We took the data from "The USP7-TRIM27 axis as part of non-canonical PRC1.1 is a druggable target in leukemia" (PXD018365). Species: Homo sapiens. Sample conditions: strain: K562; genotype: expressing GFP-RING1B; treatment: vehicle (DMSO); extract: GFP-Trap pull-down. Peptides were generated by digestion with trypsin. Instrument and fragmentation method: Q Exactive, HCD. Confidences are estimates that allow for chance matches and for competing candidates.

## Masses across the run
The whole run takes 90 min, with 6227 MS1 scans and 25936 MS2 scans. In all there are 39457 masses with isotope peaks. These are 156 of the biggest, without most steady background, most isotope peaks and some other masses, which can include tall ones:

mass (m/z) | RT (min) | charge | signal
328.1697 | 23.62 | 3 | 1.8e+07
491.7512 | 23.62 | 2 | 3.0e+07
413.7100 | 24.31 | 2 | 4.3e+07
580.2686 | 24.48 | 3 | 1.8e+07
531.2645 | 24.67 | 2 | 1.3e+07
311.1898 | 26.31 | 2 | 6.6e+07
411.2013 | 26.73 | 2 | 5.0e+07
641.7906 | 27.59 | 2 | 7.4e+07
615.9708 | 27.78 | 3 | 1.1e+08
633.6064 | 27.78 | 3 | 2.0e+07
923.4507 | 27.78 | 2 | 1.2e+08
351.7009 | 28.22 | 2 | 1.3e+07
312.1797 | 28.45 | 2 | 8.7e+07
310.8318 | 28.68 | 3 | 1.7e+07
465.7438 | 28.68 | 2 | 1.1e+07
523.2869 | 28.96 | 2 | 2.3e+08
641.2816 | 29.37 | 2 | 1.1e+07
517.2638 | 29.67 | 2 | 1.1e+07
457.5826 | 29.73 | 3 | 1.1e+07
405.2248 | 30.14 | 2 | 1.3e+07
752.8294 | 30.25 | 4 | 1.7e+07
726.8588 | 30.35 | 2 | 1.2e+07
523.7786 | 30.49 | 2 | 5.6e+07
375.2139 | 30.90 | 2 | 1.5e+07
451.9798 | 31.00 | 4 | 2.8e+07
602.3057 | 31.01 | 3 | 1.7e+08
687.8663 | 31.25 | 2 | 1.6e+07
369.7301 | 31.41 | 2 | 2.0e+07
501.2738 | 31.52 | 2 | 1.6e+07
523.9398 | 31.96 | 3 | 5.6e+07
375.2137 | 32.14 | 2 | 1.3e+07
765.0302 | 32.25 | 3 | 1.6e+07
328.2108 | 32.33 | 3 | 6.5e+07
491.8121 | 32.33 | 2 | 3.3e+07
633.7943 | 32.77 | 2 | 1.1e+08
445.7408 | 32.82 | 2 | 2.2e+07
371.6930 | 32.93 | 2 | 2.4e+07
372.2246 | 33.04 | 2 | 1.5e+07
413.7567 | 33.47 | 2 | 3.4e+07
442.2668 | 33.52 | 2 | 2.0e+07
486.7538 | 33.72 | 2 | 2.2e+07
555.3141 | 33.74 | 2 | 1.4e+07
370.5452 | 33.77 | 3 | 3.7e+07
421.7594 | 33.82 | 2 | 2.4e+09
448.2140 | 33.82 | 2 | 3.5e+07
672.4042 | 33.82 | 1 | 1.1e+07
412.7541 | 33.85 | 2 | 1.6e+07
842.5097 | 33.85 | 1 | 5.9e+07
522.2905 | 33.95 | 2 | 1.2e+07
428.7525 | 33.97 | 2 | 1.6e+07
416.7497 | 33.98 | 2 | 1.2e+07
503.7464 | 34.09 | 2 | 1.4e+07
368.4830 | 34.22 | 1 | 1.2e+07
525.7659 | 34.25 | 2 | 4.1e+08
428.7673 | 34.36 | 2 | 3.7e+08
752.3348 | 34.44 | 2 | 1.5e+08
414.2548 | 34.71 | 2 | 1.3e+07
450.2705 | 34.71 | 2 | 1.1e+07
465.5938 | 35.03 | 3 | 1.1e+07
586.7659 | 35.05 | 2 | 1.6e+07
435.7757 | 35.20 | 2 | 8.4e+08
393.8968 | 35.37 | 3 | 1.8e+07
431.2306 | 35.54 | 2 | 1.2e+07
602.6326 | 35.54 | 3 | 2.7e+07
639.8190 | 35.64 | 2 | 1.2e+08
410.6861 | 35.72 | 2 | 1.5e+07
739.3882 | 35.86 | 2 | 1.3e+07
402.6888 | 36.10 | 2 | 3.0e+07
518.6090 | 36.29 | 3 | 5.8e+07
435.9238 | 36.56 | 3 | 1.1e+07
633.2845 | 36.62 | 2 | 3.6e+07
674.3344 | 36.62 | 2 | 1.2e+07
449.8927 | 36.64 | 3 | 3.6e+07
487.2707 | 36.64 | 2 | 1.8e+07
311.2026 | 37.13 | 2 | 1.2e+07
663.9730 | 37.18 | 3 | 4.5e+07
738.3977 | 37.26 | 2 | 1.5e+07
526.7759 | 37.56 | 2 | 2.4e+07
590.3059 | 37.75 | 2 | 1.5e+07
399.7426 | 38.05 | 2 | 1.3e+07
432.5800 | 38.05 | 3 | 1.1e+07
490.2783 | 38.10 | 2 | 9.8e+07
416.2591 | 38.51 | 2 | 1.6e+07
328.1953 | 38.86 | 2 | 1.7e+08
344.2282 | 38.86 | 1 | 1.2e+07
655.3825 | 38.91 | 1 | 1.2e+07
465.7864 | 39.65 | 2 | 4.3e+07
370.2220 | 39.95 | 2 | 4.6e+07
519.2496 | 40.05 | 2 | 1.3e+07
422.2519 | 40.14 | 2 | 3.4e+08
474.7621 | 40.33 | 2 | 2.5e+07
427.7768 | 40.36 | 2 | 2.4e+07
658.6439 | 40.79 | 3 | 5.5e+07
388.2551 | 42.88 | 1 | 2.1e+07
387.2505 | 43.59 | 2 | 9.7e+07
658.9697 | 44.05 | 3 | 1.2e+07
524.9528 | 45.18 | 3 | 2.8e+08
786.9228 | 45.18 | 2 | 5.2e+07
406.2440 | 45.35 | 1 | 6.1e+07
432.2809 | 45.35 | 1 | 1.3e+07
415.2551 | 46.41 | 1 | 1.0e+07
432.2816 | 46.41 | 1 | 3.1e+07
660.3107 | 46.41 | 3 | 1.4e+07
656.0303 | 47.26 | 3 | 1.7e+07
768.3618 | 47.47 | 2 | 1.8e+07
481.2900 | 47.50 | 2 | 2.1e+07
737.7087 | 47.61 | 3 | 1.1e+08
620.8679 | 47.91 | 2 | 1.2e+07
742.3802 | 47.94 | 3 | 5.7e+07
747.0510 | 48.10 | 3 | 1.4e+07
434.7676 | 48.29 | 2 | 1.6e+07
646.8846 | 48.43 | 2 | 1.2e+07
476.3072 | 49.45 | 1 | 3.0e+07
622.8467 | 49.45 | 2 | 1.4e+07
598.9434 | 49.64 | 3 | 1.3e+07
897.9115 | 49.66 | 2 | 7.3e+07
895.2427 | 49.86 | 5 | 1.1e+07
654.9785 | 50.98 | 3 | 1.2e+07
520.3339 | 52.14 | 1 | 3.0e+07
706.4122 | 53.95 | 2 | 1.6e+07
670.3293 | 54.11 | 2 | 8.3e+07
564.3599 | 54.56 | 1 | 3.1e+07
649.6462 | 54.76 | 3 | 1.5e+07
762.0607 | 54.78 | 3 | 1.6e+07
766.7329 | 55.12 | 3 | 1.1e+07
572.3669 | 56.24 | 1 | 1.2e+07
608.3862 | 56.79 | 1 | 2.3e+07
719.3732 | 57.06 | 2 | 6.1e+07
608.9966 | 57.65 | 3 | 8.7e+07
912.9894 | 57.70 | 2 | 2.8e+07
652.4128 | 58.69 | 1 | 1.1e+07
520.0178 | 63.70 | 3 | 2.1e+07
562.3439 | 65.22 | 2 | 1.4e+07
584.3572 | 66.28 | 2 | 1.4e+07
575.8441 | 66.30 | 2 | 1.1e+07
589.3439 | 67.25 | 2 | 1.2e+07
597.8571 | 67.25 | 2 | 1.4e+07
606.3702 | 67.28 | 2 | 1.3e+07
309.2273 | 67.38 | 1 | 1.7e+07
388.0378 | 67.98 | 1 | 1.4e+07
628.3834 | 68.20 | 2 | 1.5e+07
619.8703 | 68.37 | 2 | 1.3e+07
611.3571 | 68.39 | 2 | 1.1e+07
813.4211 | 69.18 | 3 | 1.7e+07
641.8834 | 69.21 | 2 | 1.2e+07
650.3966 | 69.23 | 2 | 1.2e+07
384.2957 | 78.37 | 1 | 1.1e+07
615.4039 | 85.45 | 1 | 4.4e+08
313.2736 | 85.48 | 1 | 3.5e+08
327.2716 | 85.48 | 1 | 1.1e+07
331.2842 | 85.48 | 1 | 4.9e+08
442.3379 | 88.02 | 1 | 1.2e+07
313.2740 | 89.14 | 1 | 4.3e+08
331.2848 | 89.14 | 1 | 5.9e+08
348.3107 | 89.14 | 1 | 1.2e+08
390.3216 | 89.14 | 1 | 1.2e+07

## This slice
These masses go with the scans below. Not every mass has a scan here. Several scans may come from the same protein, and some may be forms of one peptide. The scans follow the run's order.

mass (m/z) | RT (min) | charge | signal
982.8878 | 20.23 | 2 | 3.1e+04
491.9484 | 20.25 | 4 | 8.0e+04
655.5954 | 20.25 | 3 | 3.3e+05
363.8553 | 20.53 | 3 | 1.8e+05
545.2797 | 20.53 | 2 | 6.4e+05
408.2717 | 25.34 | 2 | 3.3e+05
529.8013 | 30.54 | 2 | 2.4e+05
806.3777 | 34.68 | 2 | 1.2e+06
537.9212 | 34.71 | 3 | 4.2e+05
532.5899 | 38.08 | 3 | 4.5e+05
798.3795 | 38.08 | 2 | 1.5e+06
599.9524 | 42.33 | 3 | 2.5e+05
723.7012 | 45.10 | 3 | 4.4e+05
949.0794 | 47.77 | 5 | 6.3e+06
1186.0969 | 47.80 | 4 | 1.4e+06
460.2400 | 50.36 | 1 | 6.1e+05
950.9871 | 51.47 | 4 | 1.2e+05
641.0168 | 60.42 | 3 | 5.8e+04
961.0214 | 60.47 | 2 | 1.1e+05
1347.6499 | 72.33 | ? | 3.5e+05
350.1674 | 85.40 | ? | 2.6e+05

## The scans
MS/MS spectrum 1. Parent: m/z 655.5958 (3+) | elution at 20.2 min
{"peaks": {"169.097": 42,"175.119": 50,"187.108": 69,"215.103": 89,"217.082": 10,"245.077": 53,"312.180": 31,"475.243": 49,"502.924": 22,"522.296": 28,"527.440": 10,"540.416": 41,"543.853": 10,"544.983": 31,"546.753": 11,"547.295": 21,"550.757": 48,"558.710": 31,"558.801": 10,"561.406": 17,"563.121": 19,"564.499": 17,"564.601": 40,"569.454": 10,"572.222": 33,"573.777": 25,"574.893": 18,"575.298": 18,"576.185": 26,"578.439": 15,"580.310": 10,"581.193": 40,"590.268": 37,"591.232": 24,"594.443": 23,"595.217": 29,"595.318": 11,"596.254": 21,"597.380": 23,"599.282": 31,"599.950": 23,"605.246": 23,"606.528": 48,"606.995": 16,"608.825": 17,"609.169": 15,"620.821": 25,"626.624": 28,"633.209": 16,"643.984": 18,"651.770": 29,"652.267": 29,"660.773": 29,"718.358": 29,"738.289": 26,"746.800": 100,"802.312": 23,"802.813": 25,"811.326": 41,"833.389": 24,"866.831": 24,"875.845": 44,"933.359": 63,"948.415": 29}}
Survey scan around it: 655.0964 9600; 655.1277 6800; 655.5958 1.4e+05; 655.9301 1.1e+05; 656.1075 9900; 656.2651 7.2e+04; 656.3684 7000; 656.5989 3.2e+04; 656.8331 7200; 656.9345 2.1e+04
Fragment matches: 175.12 y1 +R, 312.18 y2 +H, 475.24 y3 +Y, 590.27 y4 +D, 718.36 y5 +K, 833.39 y6 +D, 948.42 y7 +D, 596.25 y9^2 +NE, 660.77 y10^2 +E, 746.80 y12^2 +GD, 811.33 y13^2 +E, 875.85 y14^2 +E, 933.36 y15^2 +D, 215.10 b2 +VD, 651.77 y10-H2O^2, 652.27 y10-NH3^2, 738.29 y12-NH3^2, 802.31 y13-H2O^2, 802.81 y13-NH3^2, 866.83 y14-H2O^2, 187.11 a2, 217.08 internal-DE-CO, 245.08 internal-DE
First choice: VDEEGDENEDDKDYHR
Estimated confidence: 0.99
From: Polycomb group RING finger protein 5 (PCGF5, Q86SE9)

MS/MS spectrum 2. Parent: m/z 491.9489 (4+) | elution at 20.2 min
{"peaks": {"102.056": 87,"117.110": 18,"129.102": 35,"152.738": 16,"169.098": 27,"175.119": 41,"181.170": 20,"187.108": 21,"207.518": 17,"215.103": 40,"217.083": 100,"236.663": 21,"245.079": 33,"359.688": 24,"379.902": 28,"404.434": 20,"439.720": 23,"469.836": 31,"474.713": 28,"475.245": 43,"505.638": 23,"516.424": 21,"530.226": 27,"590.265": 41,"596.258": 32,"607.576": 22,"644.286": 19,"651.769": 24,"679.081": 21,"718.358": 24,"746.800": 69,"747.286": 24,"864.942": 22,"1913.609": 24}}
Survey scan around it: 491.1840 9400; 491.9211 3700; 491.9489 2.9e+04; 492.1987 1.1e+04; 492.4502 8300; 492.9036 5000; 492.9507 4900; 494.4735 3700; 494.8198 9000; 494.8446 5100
The same neutral mass as scan 1, in a different charge state and at about the same time. Recurring here: scan 1's b2, y1, y3, y4, y5, y9^2 and y12^2.
Fragment matches: 175.12 y1 +R, 475.25 y3 +YH, 590.27 y4 +D, 718.36 y5 +K, 359.69 y5^2, 474.71 y7^2 +DD, 596.26 y9^2 +NE, 746.80 y12^2 +GDE, 215.10 b2 +VD, 530.23 y8-H2O^2, 651.77 y10-H2O^2, 187.11 a2, 102.06 imm. E
First choice: VDEEGDENEDDKDYHR
Estimated confidence: 0.99
From: Polycomb group RING finger protein 5 (PCGF5, Q86SE9)

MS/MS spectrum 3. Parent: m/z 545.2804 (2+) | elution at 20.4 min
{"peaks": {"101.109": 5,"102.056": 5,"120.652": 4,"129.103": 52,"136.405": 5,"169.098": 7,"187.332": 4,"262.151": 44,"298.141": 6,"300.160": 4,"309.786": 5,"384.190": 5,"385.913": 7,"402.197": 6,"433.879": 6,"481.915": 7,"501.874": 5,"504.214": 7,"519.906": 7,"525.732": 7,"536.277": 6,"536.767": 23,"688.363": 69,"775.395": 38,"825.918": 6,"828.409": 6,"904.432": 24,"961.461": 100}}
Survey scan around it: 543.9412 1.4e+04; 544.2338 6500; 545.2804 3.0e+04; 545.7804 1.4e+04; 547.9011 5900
Fragment matches: 262.15 y2 +SR, 688.36 y6, 775.40 y7 +S, 904.43 y8 +E, 961.46 y9 +G, 402.20 b4, 828.41 b8, 169.10 b2-NH3, 298.14 b3-NH3, 384.19 b4-H2O, 101.11 a1, 536.28 precursor-H2O^2, 536.77 precursor-NH3^2, 102.06 imm. E
First choice: KGESPSLESR
Estimated confidence: 0.99
From: Polyhomeotic-like protein 3 (PHC3, Q8NDX5)

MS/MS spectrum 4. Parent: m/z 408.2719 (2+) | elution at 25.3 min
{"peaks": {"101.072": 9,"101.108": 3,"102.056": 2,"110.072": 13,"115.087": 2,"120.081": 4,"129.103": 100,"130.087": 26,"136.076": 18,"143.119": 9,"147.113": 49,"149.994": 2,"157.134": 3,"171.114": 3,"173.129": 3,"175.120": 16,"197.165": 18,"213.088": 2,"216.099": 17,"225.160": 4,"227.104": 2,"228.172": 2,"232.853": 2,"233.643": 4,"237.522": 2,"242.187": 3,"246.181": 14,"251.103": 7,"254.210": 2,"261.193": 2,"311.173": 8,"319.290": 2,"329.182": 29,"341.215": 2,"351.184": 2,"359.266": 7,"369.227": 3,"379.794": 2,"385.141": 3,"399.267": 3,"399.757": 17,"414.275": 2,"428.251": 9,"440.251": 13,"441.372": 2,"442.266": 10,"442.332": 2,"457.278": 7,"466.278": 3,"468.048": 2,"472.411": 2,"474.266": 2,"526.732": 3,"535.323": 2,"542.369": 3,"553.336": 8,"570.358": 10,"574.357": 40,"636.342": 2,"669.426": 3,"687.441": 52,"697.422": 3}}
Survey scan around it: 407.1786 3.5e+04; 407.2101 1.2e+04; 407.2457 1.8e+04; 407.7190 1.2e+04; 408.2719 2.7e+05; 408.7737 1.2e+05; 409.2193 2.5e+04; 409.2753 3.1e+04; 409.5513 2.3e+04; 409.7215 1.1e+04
Fragment matches: 147.11 y1 +K, 246.18 y2 +V, 574.36 y5 +EAK, 687.44 y6 +L, 242.19 b2 +KL, 442.27 b4 +EA, 570.36 b5 +K, 669.43 b6 +V, 129.10 y1-H2O, 130.09 y1-NH3, 228.17 y2-H2O, 225.16 b2-NH3, 553.34 b5-NH3, 101.11 a1, 414.28 a4, 542.37 a5, 399.27 precursor-H2O^2, 399.76 precursor-NH3^2, 311.17 internal-EAK-H2O, 329.18 internal-EAK, 428.25 internal-EAKV, 102.06 imm. E
First choice: KLEAKVK
Estimated confidence: 0.50
Also possible: KIEAKVK - 0.50
Mass alone cannot separate the I and L versions.
From: Inhibitor of Bruton tyrosine kinase (IBTK, Q9P2D0) (or a close relative)

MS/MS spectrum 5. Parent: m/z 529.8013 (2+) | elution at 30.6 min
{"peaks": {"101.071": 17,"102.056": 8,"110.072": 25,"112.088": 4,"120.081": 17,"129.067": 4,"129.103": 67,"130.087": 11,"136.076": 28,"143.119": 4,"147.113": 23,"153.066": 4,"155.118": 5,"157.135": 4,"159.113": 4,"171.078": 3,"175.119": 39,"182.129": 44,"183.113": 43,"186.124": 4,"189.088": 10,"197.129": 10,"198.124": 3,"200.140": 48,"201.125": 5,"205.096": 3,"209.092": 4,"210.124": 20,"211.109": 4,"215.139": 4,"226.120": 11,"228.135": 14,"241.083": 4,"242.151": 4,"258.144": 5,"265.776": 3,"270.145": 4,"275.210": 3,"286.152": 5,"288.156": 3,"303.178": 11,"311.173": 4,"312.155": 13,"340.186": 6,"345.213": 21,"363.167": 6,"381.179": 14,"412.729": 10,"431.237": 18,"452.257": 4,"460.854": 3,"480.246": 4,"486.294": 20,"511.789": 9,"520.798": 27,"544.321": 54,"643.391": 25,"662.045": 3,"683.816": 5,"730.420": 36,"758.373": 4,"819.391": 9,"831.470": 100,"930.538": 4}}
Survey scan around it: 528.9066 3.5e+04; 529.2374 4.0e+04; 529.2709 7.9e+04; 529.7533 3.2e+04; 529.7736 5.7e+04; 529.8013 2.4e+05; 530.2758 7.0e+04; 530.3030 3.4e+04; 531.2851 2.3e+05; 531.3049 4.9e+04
Fragment matches: 175.12 y1 +R, 303.18 y2 +Q, 431.24 y3 +Q, 544.32 y4 +L, 643.39 y5 +V, 730.42 y6 +S, 831.47 y7 +T, 930.54 y8 +V, 228.14 b2 +QV, 286.15 y2-NH3, 210.12 b2-H2O, 211.11 b2-NH3, 311.17 b3-H2O, 312.16 b3-NH3, 101.07 a1, 200.14 a2, 520.80 precursor-H2O^2, 171.08 internal-TS-H2O, 183.11 internal-VT-H2O, 189.09 internal-TS, 201.13 internal-VT, 242.15 internal-LQ, 270.15 internal-VTS-H2O, 288.16 internal-VTS, 112.09 imm. R-NH3
First choice: QVTSVLQQR
Estimated confidence: 0.99
From: Nostrin (NOSTRIN, Q8IVI9)

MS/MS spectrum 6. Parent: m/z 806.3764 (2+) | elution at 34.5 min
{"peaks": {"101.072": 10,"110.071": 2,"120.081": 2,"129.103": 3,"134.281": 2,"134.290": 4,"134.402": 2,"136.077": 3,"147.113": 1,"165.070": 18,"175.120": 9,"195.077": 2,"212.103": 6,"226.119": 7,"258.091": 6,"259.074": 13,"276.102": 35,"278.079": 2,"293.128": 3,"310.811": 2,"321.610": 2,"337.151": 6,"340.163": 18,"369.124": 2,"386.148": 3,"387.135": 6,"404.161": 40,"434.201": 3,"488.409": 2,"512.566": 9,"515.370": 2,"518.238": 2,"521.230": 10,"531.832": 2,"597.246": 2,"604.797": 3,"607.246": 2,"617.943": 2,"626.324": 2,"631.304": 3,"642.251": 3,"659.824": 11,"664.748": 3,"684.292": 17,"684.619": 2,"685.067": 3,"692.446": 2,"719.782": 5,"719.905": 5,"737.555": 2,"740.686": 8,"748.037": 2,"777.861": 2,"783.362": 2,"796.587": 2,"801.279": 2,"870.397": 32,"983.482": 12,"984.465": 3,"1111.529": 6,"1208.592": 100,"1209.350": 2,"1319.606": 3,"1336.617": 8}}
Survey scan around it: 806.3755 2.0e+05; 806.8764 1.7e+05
Fragment matches: 175.12 y1 +R, 434.20 y4 +GSD, 521.23 y5 +S, 684.29 y6 +Y, 783.36 y7 +V, 870.40 y8 +S, 983.48 y9 +I, 1111.53 y10 +Q, 1208.59 y11 +P, 604.80 y11^2, 276.10 b2 +M[Oxidation]Q, 404.16 b3 +Q, 1319.61 y12-NH3, 659.82 y12-H2O^2, 212.10 b2-CH4SO, 258.09 b2-H2O, 259.07 b2-NH3, 340.16 b3-CH4SO, 386.15 b3-H2O, 387.14 b3-NH3, 226.12 internal-QP, 101.07 imm. Q, 136.08 imm. Y
First choice: M[Oxidation]QQPQISVYSGSDR
Estimated confidence: 0.99
From: Polyhomeotic-like protein 3 (PHC3, Q8NDX5)

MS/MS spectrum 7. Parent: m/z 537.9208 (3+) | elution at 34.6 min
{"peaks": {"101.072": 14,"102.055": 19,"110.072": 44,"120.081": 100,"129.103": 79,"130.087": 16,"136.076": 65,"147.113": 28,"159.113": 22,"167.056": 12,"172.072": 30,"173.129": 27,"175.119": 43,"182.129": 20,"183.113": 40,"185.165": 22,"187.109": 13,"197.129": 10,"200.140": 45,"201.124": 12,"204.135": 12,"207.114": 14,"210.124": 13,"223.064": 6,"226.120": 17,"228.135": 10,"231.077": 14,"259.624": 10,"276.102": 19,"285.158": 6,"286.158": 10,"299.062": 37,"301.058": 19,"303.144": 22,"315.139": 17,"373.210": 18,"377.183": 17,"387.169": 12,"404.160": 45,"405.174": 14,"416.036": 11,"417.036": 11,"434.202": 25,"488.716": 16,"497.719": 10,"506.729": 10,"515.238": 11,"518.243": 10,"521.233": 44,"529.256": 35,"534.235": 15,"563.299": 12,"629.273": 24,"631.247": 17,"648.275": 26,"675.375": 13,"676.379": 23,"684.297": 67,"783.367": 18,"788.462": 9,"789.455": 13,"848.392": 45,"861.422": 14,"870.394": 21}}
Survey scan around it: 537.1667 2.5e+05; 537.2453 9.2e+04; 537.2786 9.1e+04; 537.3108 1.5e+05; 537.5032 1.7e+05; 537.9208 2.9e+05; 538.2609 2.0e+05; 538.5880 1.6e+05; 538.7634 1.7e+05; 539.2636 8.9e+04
Same neutral mass as scan 6, in a different charge state and at about the same time. Shared peaks include that scan's b2, b3, y1, y4, y5, y6, y7 and y8.
Fragment matches: 175.12 y1 +R, 377.18 y3 +SD, 434.20 y4 +G, 521.23 y5 +S, 684.30 y6 +Y, 783.37 y7 +V, 870.39 y8 +S, 276.10 b2 +M[Oxidation]Q, 404.16 b3 +Q, 629.27 b5 +PQ, 101.07 imm. Q, 136.08 imm. Y
First choice: M[Oxidation]QQPQISVYSGSDR
Estimated confidence: 0.99
From: Polyhomeotic-like protein 3 (PHC3, Q8NDX5)

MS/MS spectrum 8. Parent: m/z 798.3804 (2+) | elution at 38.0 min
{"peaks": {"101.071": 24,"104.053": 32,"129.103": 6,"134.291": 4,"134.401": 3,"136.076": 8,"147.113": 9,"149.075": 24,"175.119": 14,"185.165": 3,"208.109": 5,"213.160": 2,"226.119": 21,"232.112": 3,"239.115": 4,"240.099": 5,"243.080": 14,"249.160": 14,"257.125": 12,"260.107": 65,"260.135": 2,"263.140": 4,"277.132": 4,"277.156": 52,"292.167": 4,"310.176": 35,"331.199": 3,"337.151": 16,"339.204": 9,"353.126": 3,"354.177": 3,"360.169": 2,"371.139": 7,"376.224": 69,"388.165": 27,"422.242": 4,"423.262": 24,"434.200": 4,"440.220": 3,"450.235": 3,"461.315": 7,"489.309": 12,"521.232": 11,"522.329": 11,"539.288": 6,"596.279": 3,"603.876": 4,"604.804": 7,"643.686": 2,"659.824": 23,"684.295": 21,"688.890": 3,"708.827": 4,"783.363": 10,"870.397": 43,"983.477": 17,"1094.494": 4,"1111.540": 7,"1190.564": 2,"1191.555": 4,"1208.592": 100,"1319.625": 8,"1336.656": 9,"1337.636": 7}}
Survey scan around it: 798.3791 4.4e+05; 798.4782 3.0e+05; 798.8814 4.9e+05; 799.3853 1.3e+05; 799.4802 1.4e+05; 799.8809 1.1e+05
Relative to scan 6, the neutral mass is about 15.99 Da lighter. Recurring here: that scan's y5, y6, y7, y8, y9, y10, y11 and y11^2. Moved by the same mass: scan 6's b2 to 260.11, b3 to 388.17.
Fragment matches: 175.12 y1 +R, 434.20 y4 +GSD, 521.23 y5 +S, 684.30 y6 +Y, 783.36 y7 +V, 870.40 y8 +S, 983.48 y9 +I, 1111.54 y10 +Q, 1208.59 y11 +P, 604.80 y11^2, 1336.66 y12 +Q, 260.11 b2 +MQ, 388.17 b3 +Q, 1191.56 y11-NH3, 1319.63 y12-NH3, 659.82 y12-H2O^2, 243.08 b2-NH3, 371.14 b3-NH3, 232.11 a2, 360.17 a3, 226.12 internal-QP, 257.13 internal-QQ, 263.14 internal-VY, 339.20 internal-PQI, 354.18 internal-QQP, 101.07 imm. Q, 104.05 imm. M, 136.08 imm. Y
First choice: MQQPQISVYSGSDR
Estimated confidence: 0.99
From: Polyhomeotic-like protein 3 (PHC3, Q8NDX5)

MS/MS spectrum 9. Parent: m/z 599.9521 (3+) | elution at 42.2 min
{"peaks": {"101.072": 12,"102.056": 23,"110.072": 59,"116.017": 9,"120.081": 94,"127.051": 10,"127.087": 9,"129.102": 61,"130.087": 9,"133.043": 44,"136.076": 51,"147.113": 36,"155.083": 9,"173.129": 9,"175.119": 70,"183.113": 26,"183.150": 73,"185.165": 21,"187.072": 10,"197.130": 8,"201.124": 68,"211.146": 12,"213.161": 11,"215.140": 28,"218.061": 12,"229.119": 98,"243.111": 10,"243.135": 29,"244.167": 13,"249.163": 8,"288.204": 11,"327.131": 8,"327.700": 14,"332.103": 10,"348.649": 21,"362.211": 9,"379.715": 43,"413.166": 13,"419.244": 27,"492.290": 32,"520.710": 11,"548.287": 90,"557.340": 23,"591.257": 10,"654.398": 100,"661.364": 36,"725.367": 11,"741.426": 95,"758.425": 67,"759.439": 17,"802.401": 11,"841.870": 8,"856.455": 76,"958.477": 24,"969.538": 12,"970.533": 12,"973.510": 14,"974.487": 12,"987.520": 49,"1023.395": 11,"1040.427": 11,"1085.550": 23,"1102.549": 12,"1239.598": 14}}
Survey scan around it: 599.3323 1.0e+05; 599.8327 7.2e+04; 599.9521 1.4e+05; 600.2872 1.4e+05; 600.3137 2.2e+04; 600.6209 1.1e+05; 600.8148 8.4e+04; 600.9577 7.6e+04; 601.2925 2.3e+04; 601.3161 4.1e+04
Fragment matches: 175.12 y1 +R, 288.20 y2 +L, 419.24 y3 +M, 548.29 y4 +E, 661.36 y5 +L, 758.43 y6 +P, 379.72 y6^2, 973.51 y8 +TN, 1102.55 y9 +E, 1239.60 y10 +H, 218.06 b2 +C[Carbamidomethyl]G, 332.10 b3 +N, 348.65 b6^2 +QVH, 413.17 b7^2 +E, 1040.43 b9 +TN, 520.71 b9^2, 1085.55 y9-NH3, 725.37 y12-NH3^2, 1023.40 b9-NH3, 133.04 a1, 101.07 imm. Q, 102.06 imm. E, 110.07 imm. H
First choice: C[Carbamidomethyl]GNQVHETNPLEMLR
Estimated confidence: 0.99
From: Polycomb group RING finger protein 5 (PCGF5, Q86SE9)

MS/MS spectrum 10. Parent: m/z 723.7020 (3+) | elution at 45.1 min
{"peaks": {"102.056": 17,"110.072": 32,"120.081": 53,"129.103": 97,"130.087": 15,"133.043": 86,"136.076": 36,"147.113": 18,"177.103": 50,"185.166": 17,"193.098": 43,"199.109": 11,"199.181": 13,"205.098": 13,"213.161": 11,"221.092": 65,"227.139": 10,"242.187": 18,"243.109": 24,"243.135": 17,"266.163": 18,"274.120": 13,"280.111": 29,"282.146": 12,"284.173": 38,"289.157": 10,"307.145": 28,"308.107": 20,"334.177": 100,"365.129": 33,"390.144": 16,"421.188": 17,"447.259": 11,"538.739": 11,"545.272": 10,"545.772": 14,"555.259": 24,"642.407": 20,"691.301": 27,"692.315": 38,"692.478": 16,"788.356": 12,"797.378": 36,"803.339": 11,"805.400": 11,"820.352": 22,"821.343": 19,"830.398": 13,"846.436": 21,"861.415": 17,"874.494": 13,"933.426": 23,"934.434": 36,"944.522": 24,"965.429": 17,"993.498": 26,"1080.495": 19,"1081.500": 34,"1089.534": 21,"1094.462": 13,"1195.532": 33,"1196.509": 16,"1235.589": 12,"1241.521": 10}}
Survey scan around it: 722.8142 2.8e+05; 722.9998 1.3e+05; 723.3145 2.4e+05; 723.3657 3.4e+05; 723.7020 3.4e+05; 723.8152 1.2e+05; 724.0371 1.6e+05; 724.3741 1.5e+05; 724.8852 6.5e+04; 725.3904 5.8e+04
Fragment matches: 147.11 y1 +K, 307.15 y2 +C[Carbamidomethyl], 555.26 y4 +TF, 692.32 y5 +H, 805.40 y6 +L, 965.43 y7 +C[Carbamidomethyl], 1094.46 y8 +E, 1195.53 y9 +T, 797.38 y13^2, 861.42 y14^2 +K, 221.09 b2 +GY, 334.18 b3 +L, 447.26 b4 +I, 874.49 b8, 129.10 y1-H2O, 130.09 y1-NH3, 538.74 y8-H2O^2, 788.36 y13-H2O^2, 193.10 a2, 102.06 imm. E, 110.07 imm. H, 120.08 imm. F, 133.04 imm. C(cam), 136.08 imm. Y
First choice: GYLIKPTTVTEC[Carbamidomethyl]LHTFC[Carbamidomethyl]K as its M+1 isotope
Estimated confidence: 0.99
From: Polycomb group RING finger protein 5 (PCGF5, Q86SE9)

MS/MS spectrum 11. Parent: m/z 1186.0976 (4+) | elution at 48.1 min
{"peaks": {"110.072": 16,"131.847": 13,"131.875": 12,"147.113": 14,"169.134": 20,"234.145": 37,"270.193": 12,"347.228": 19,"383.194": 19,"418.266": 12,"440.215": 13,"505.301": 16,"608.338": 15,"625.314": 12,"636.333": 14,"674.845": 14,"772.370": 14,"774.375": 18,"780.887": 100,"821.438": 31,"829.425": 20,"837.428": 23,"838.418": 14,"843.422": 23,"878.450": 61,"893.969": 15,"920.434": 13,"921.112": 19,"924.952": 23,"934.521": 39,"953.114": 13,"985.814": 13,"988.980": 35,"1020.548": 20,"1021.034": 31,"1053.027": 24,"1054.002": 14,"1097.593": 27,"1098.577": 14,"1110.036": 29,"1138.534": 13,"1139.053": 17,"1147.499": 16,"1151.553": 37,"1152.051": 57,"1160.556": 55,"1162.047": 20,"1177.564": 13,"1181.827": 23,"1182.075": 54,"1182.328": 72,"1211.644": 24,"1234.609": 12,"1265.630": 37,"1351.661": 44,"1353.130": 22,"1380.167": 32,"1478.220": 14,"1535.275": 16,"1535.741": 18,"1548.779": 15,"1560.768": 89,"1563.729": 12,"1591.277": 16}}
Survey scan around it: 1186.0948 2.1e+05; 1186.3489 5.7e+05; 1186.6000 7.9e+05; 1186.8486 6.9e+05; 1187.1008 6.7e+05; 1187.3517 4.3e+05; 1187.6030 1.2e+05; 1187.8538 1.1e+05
Fragment matches: 147.11 y1 +K, 234.15 y2 +S, 347.23 y3 +L, 418.27 y4 +A, 505.30 y5 +S, 821.44 y8 +STQ, 934.52 y9 +L, 1097.59 y10 +Y, 674.85 y12^2 +NH, 1560.77 y14 +PD, 780.89 y14^2, 837.43 y15^2 +L, 893.97 y16^2 +L, 1020.55 y19^2 +GPV, 1211.64 y23^2, 270.19 b2 +IR, 878.45 b7, 625.31 b11^2, 1548.78 b14 +LAD, 843.42 b15^2 +H, 924.95 b16^2 +Y, 988.98 b17^2 +Q, 1053.03 b18^2 +Q, 1110.04 b19^2 +N, 1160.56 b20^2 +T, 1265.63 b22^2 +PI, 1351.66 b24^2 +GD, 1380.17 b25^2 +G, 920.43 b25^3, 1478.22 b27^2 +PV, 985.81 b27^3, 772.37 y14-NH3^2, 1151.55 b20-H2O^2, 1152.05 b20-NH3^2, 1181.83 precursor-NH3^4, 383.19 internal-PIGD, 440.22 internal-LPDN, 110.07 imm. H, 1182.08 precursor-NH3^4 isotope, 1182.33 precursor-NH3^4 2nd isotope
First choice: IRHNIEDGSVQLADHYQQNTPIGDGPVLLPDNHYLSTQSALSK
Estimated confidence: 0.90

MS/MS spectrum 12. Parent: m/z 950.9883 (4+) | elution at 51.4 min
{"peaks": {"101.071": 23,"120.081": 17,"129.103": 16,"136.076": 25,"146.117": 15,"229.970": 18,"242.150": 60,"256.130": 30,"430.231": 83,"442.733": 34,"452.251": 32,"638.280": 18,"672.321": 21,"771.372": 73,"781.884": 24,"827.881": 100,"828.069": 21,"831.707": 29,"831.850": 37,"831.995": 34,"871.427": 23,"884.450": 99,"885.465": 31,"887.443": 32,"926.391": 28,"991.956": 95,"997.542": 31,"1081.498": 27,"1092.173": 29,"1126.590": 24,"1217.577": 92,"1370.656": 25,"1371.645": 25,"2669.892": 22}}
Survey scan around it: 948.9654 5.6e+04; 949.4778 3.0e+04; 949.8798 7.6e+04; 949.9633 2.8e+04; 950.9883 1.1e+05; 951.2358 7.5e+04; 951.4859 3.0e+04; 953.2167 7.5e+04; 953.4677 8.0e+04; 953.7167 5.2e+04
Fragment matches: 430.23 y4, 1370.66 y12, 991.96 y17^2, 1217.58 y22^2, 672.32 b6, 771.37 b7 +V, 884.45 b8 +I, 442.73 b8^2, 997.54 b9 +L, 129.10 y1-H2O, 1081.50 y19-NH3^2, 242.15 internal-LQ, 256.13 internal-PAS, 452.25 internal-PASPV, 101.07 imm. Q, 120.08 imm. F
First choice: FQHTSAVILQLQPASPVPQQC[Carbamidomethyl]VPDDWKEVAPGEK as its M+1 isotope
Estimated confidence: 0.45
Also possible: FQHTSAVILQ[Deamidated]LQPASPVPQQC[Carbamidomethyl]VPDDWKEVAPGEK - 0.10; none of these - 0.45
The 1 Da shift has two readings: isotope or deamidation.
From: Isoform 5 of Polyhomeotic-like protein 2 (PHC2, Q8IXK0-5), if the peptide is right

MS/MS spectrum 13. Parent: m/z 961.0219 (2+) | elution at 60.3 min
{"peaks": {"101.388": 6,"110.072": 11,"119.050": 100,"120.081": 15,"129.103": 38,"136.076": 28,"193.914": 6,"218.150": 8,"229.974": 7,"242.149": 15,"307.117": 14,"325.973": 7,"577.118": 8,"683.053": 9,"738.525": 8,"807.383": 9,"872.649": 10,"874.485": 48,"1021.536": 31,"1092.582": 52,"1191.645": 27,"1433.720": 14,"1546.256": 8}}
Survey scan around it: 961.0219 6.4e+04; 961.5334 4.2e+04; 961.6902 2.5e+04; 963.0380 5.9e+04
Fragment matches: 874.49 y7, 1021.54 y8 +F, 1092.58 y9 +A, 1191.65 y10 +V, 242.15 b3 +LGA, 120.08 imm. F, 136.08 imm. Y
First choice: LGAVFNQVAFPLQYTPR
Estimated confidence: 0.90
From: Splicing factor 3B subunit 3 (SF3B3, Q15393)

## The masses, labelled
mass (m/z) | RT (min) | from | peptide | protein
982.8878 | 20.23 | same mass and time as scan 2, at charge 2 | VDEEGDENEDDKDYHR | PCGF5
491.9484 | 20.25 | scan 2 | VDEEGDENEDDKDYHR | PCGF5
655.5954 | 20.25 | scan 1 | VDEEGDENEDDKDYHR | PCGF5
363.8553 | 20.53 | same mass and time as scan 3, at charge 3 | KGESPSLESR | PHC3
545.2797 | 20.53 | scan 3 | KGESPSLESR | PHC3
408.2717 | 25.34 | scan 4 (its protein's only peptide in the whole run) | KLEAKVK (I or L uncertain) | IBTK (or a close relative) (rests on one peptide)
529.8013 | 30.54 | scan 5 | QVTSVLQQR | NOSTRIN
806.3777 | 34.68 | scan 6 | M[Oxidation]QQPQISVYSGSDR | PHC3
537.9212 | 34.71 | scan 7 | M[Oxidation]QQPQISVYSGSDR | PHC3
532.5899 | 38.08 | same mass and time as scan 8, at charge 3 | MQQPQISVYSGSDR | PHC3
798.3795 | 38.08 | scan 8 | MQQPQISVYSGSDR | PHC3
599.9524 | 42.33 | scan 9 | C[Carbamidomethyl]GNQVHETNPLEMLR | PCGF5
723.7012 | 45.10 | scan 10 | GYLIKPTTVTEC[Carbamidomethyl]LHTFC[Carbamidomethyl]K as its M+1 isotope | PCGF5
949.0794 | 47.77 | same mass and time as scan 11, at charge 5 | IRHNIEDGSVQLADHYQQNTPIGDGPVLLPDNHYLSTQSALSK | -
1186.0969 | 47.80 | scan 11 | IRHNIEDGSVQLADHYQQNTPIGDGPVLLPDNHYLSTQSALSK | -
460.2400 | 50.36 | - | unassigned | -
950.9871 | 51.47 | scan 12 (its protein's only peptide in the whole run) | FQHTSAVILQLQPASPVPQQC[Carbamidomethyl]VPDDWKEVAPGEK as its M+1 isotope (only a guess) | PHC2, if the peptide is right (rests on one peptide)
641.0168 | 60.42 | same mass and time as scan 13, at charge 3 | LGAVFNQVAFPLQYTPR | SF3B3
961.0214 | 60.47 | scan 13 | LGAVFNQVAFPLQYTPR | SF3B3
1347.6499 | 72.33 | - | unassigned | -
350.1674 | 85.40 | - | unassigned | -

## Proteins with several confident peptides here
- Scans 1, 2, 9 and 10: 3 peptides of Polycomb group RING finger protein 5 (PCGF5, Q86SE9). These scans cover residues 23-40, 56-70 and 119-134 of its 256 residues.
- Scans 3, 6, 7 and 8: 2 peptides of Polyhomeotic-like protein 3 (PHC3, Q8NDX5). These scans cover residues 31-44 and 269-278 of its 983 residues.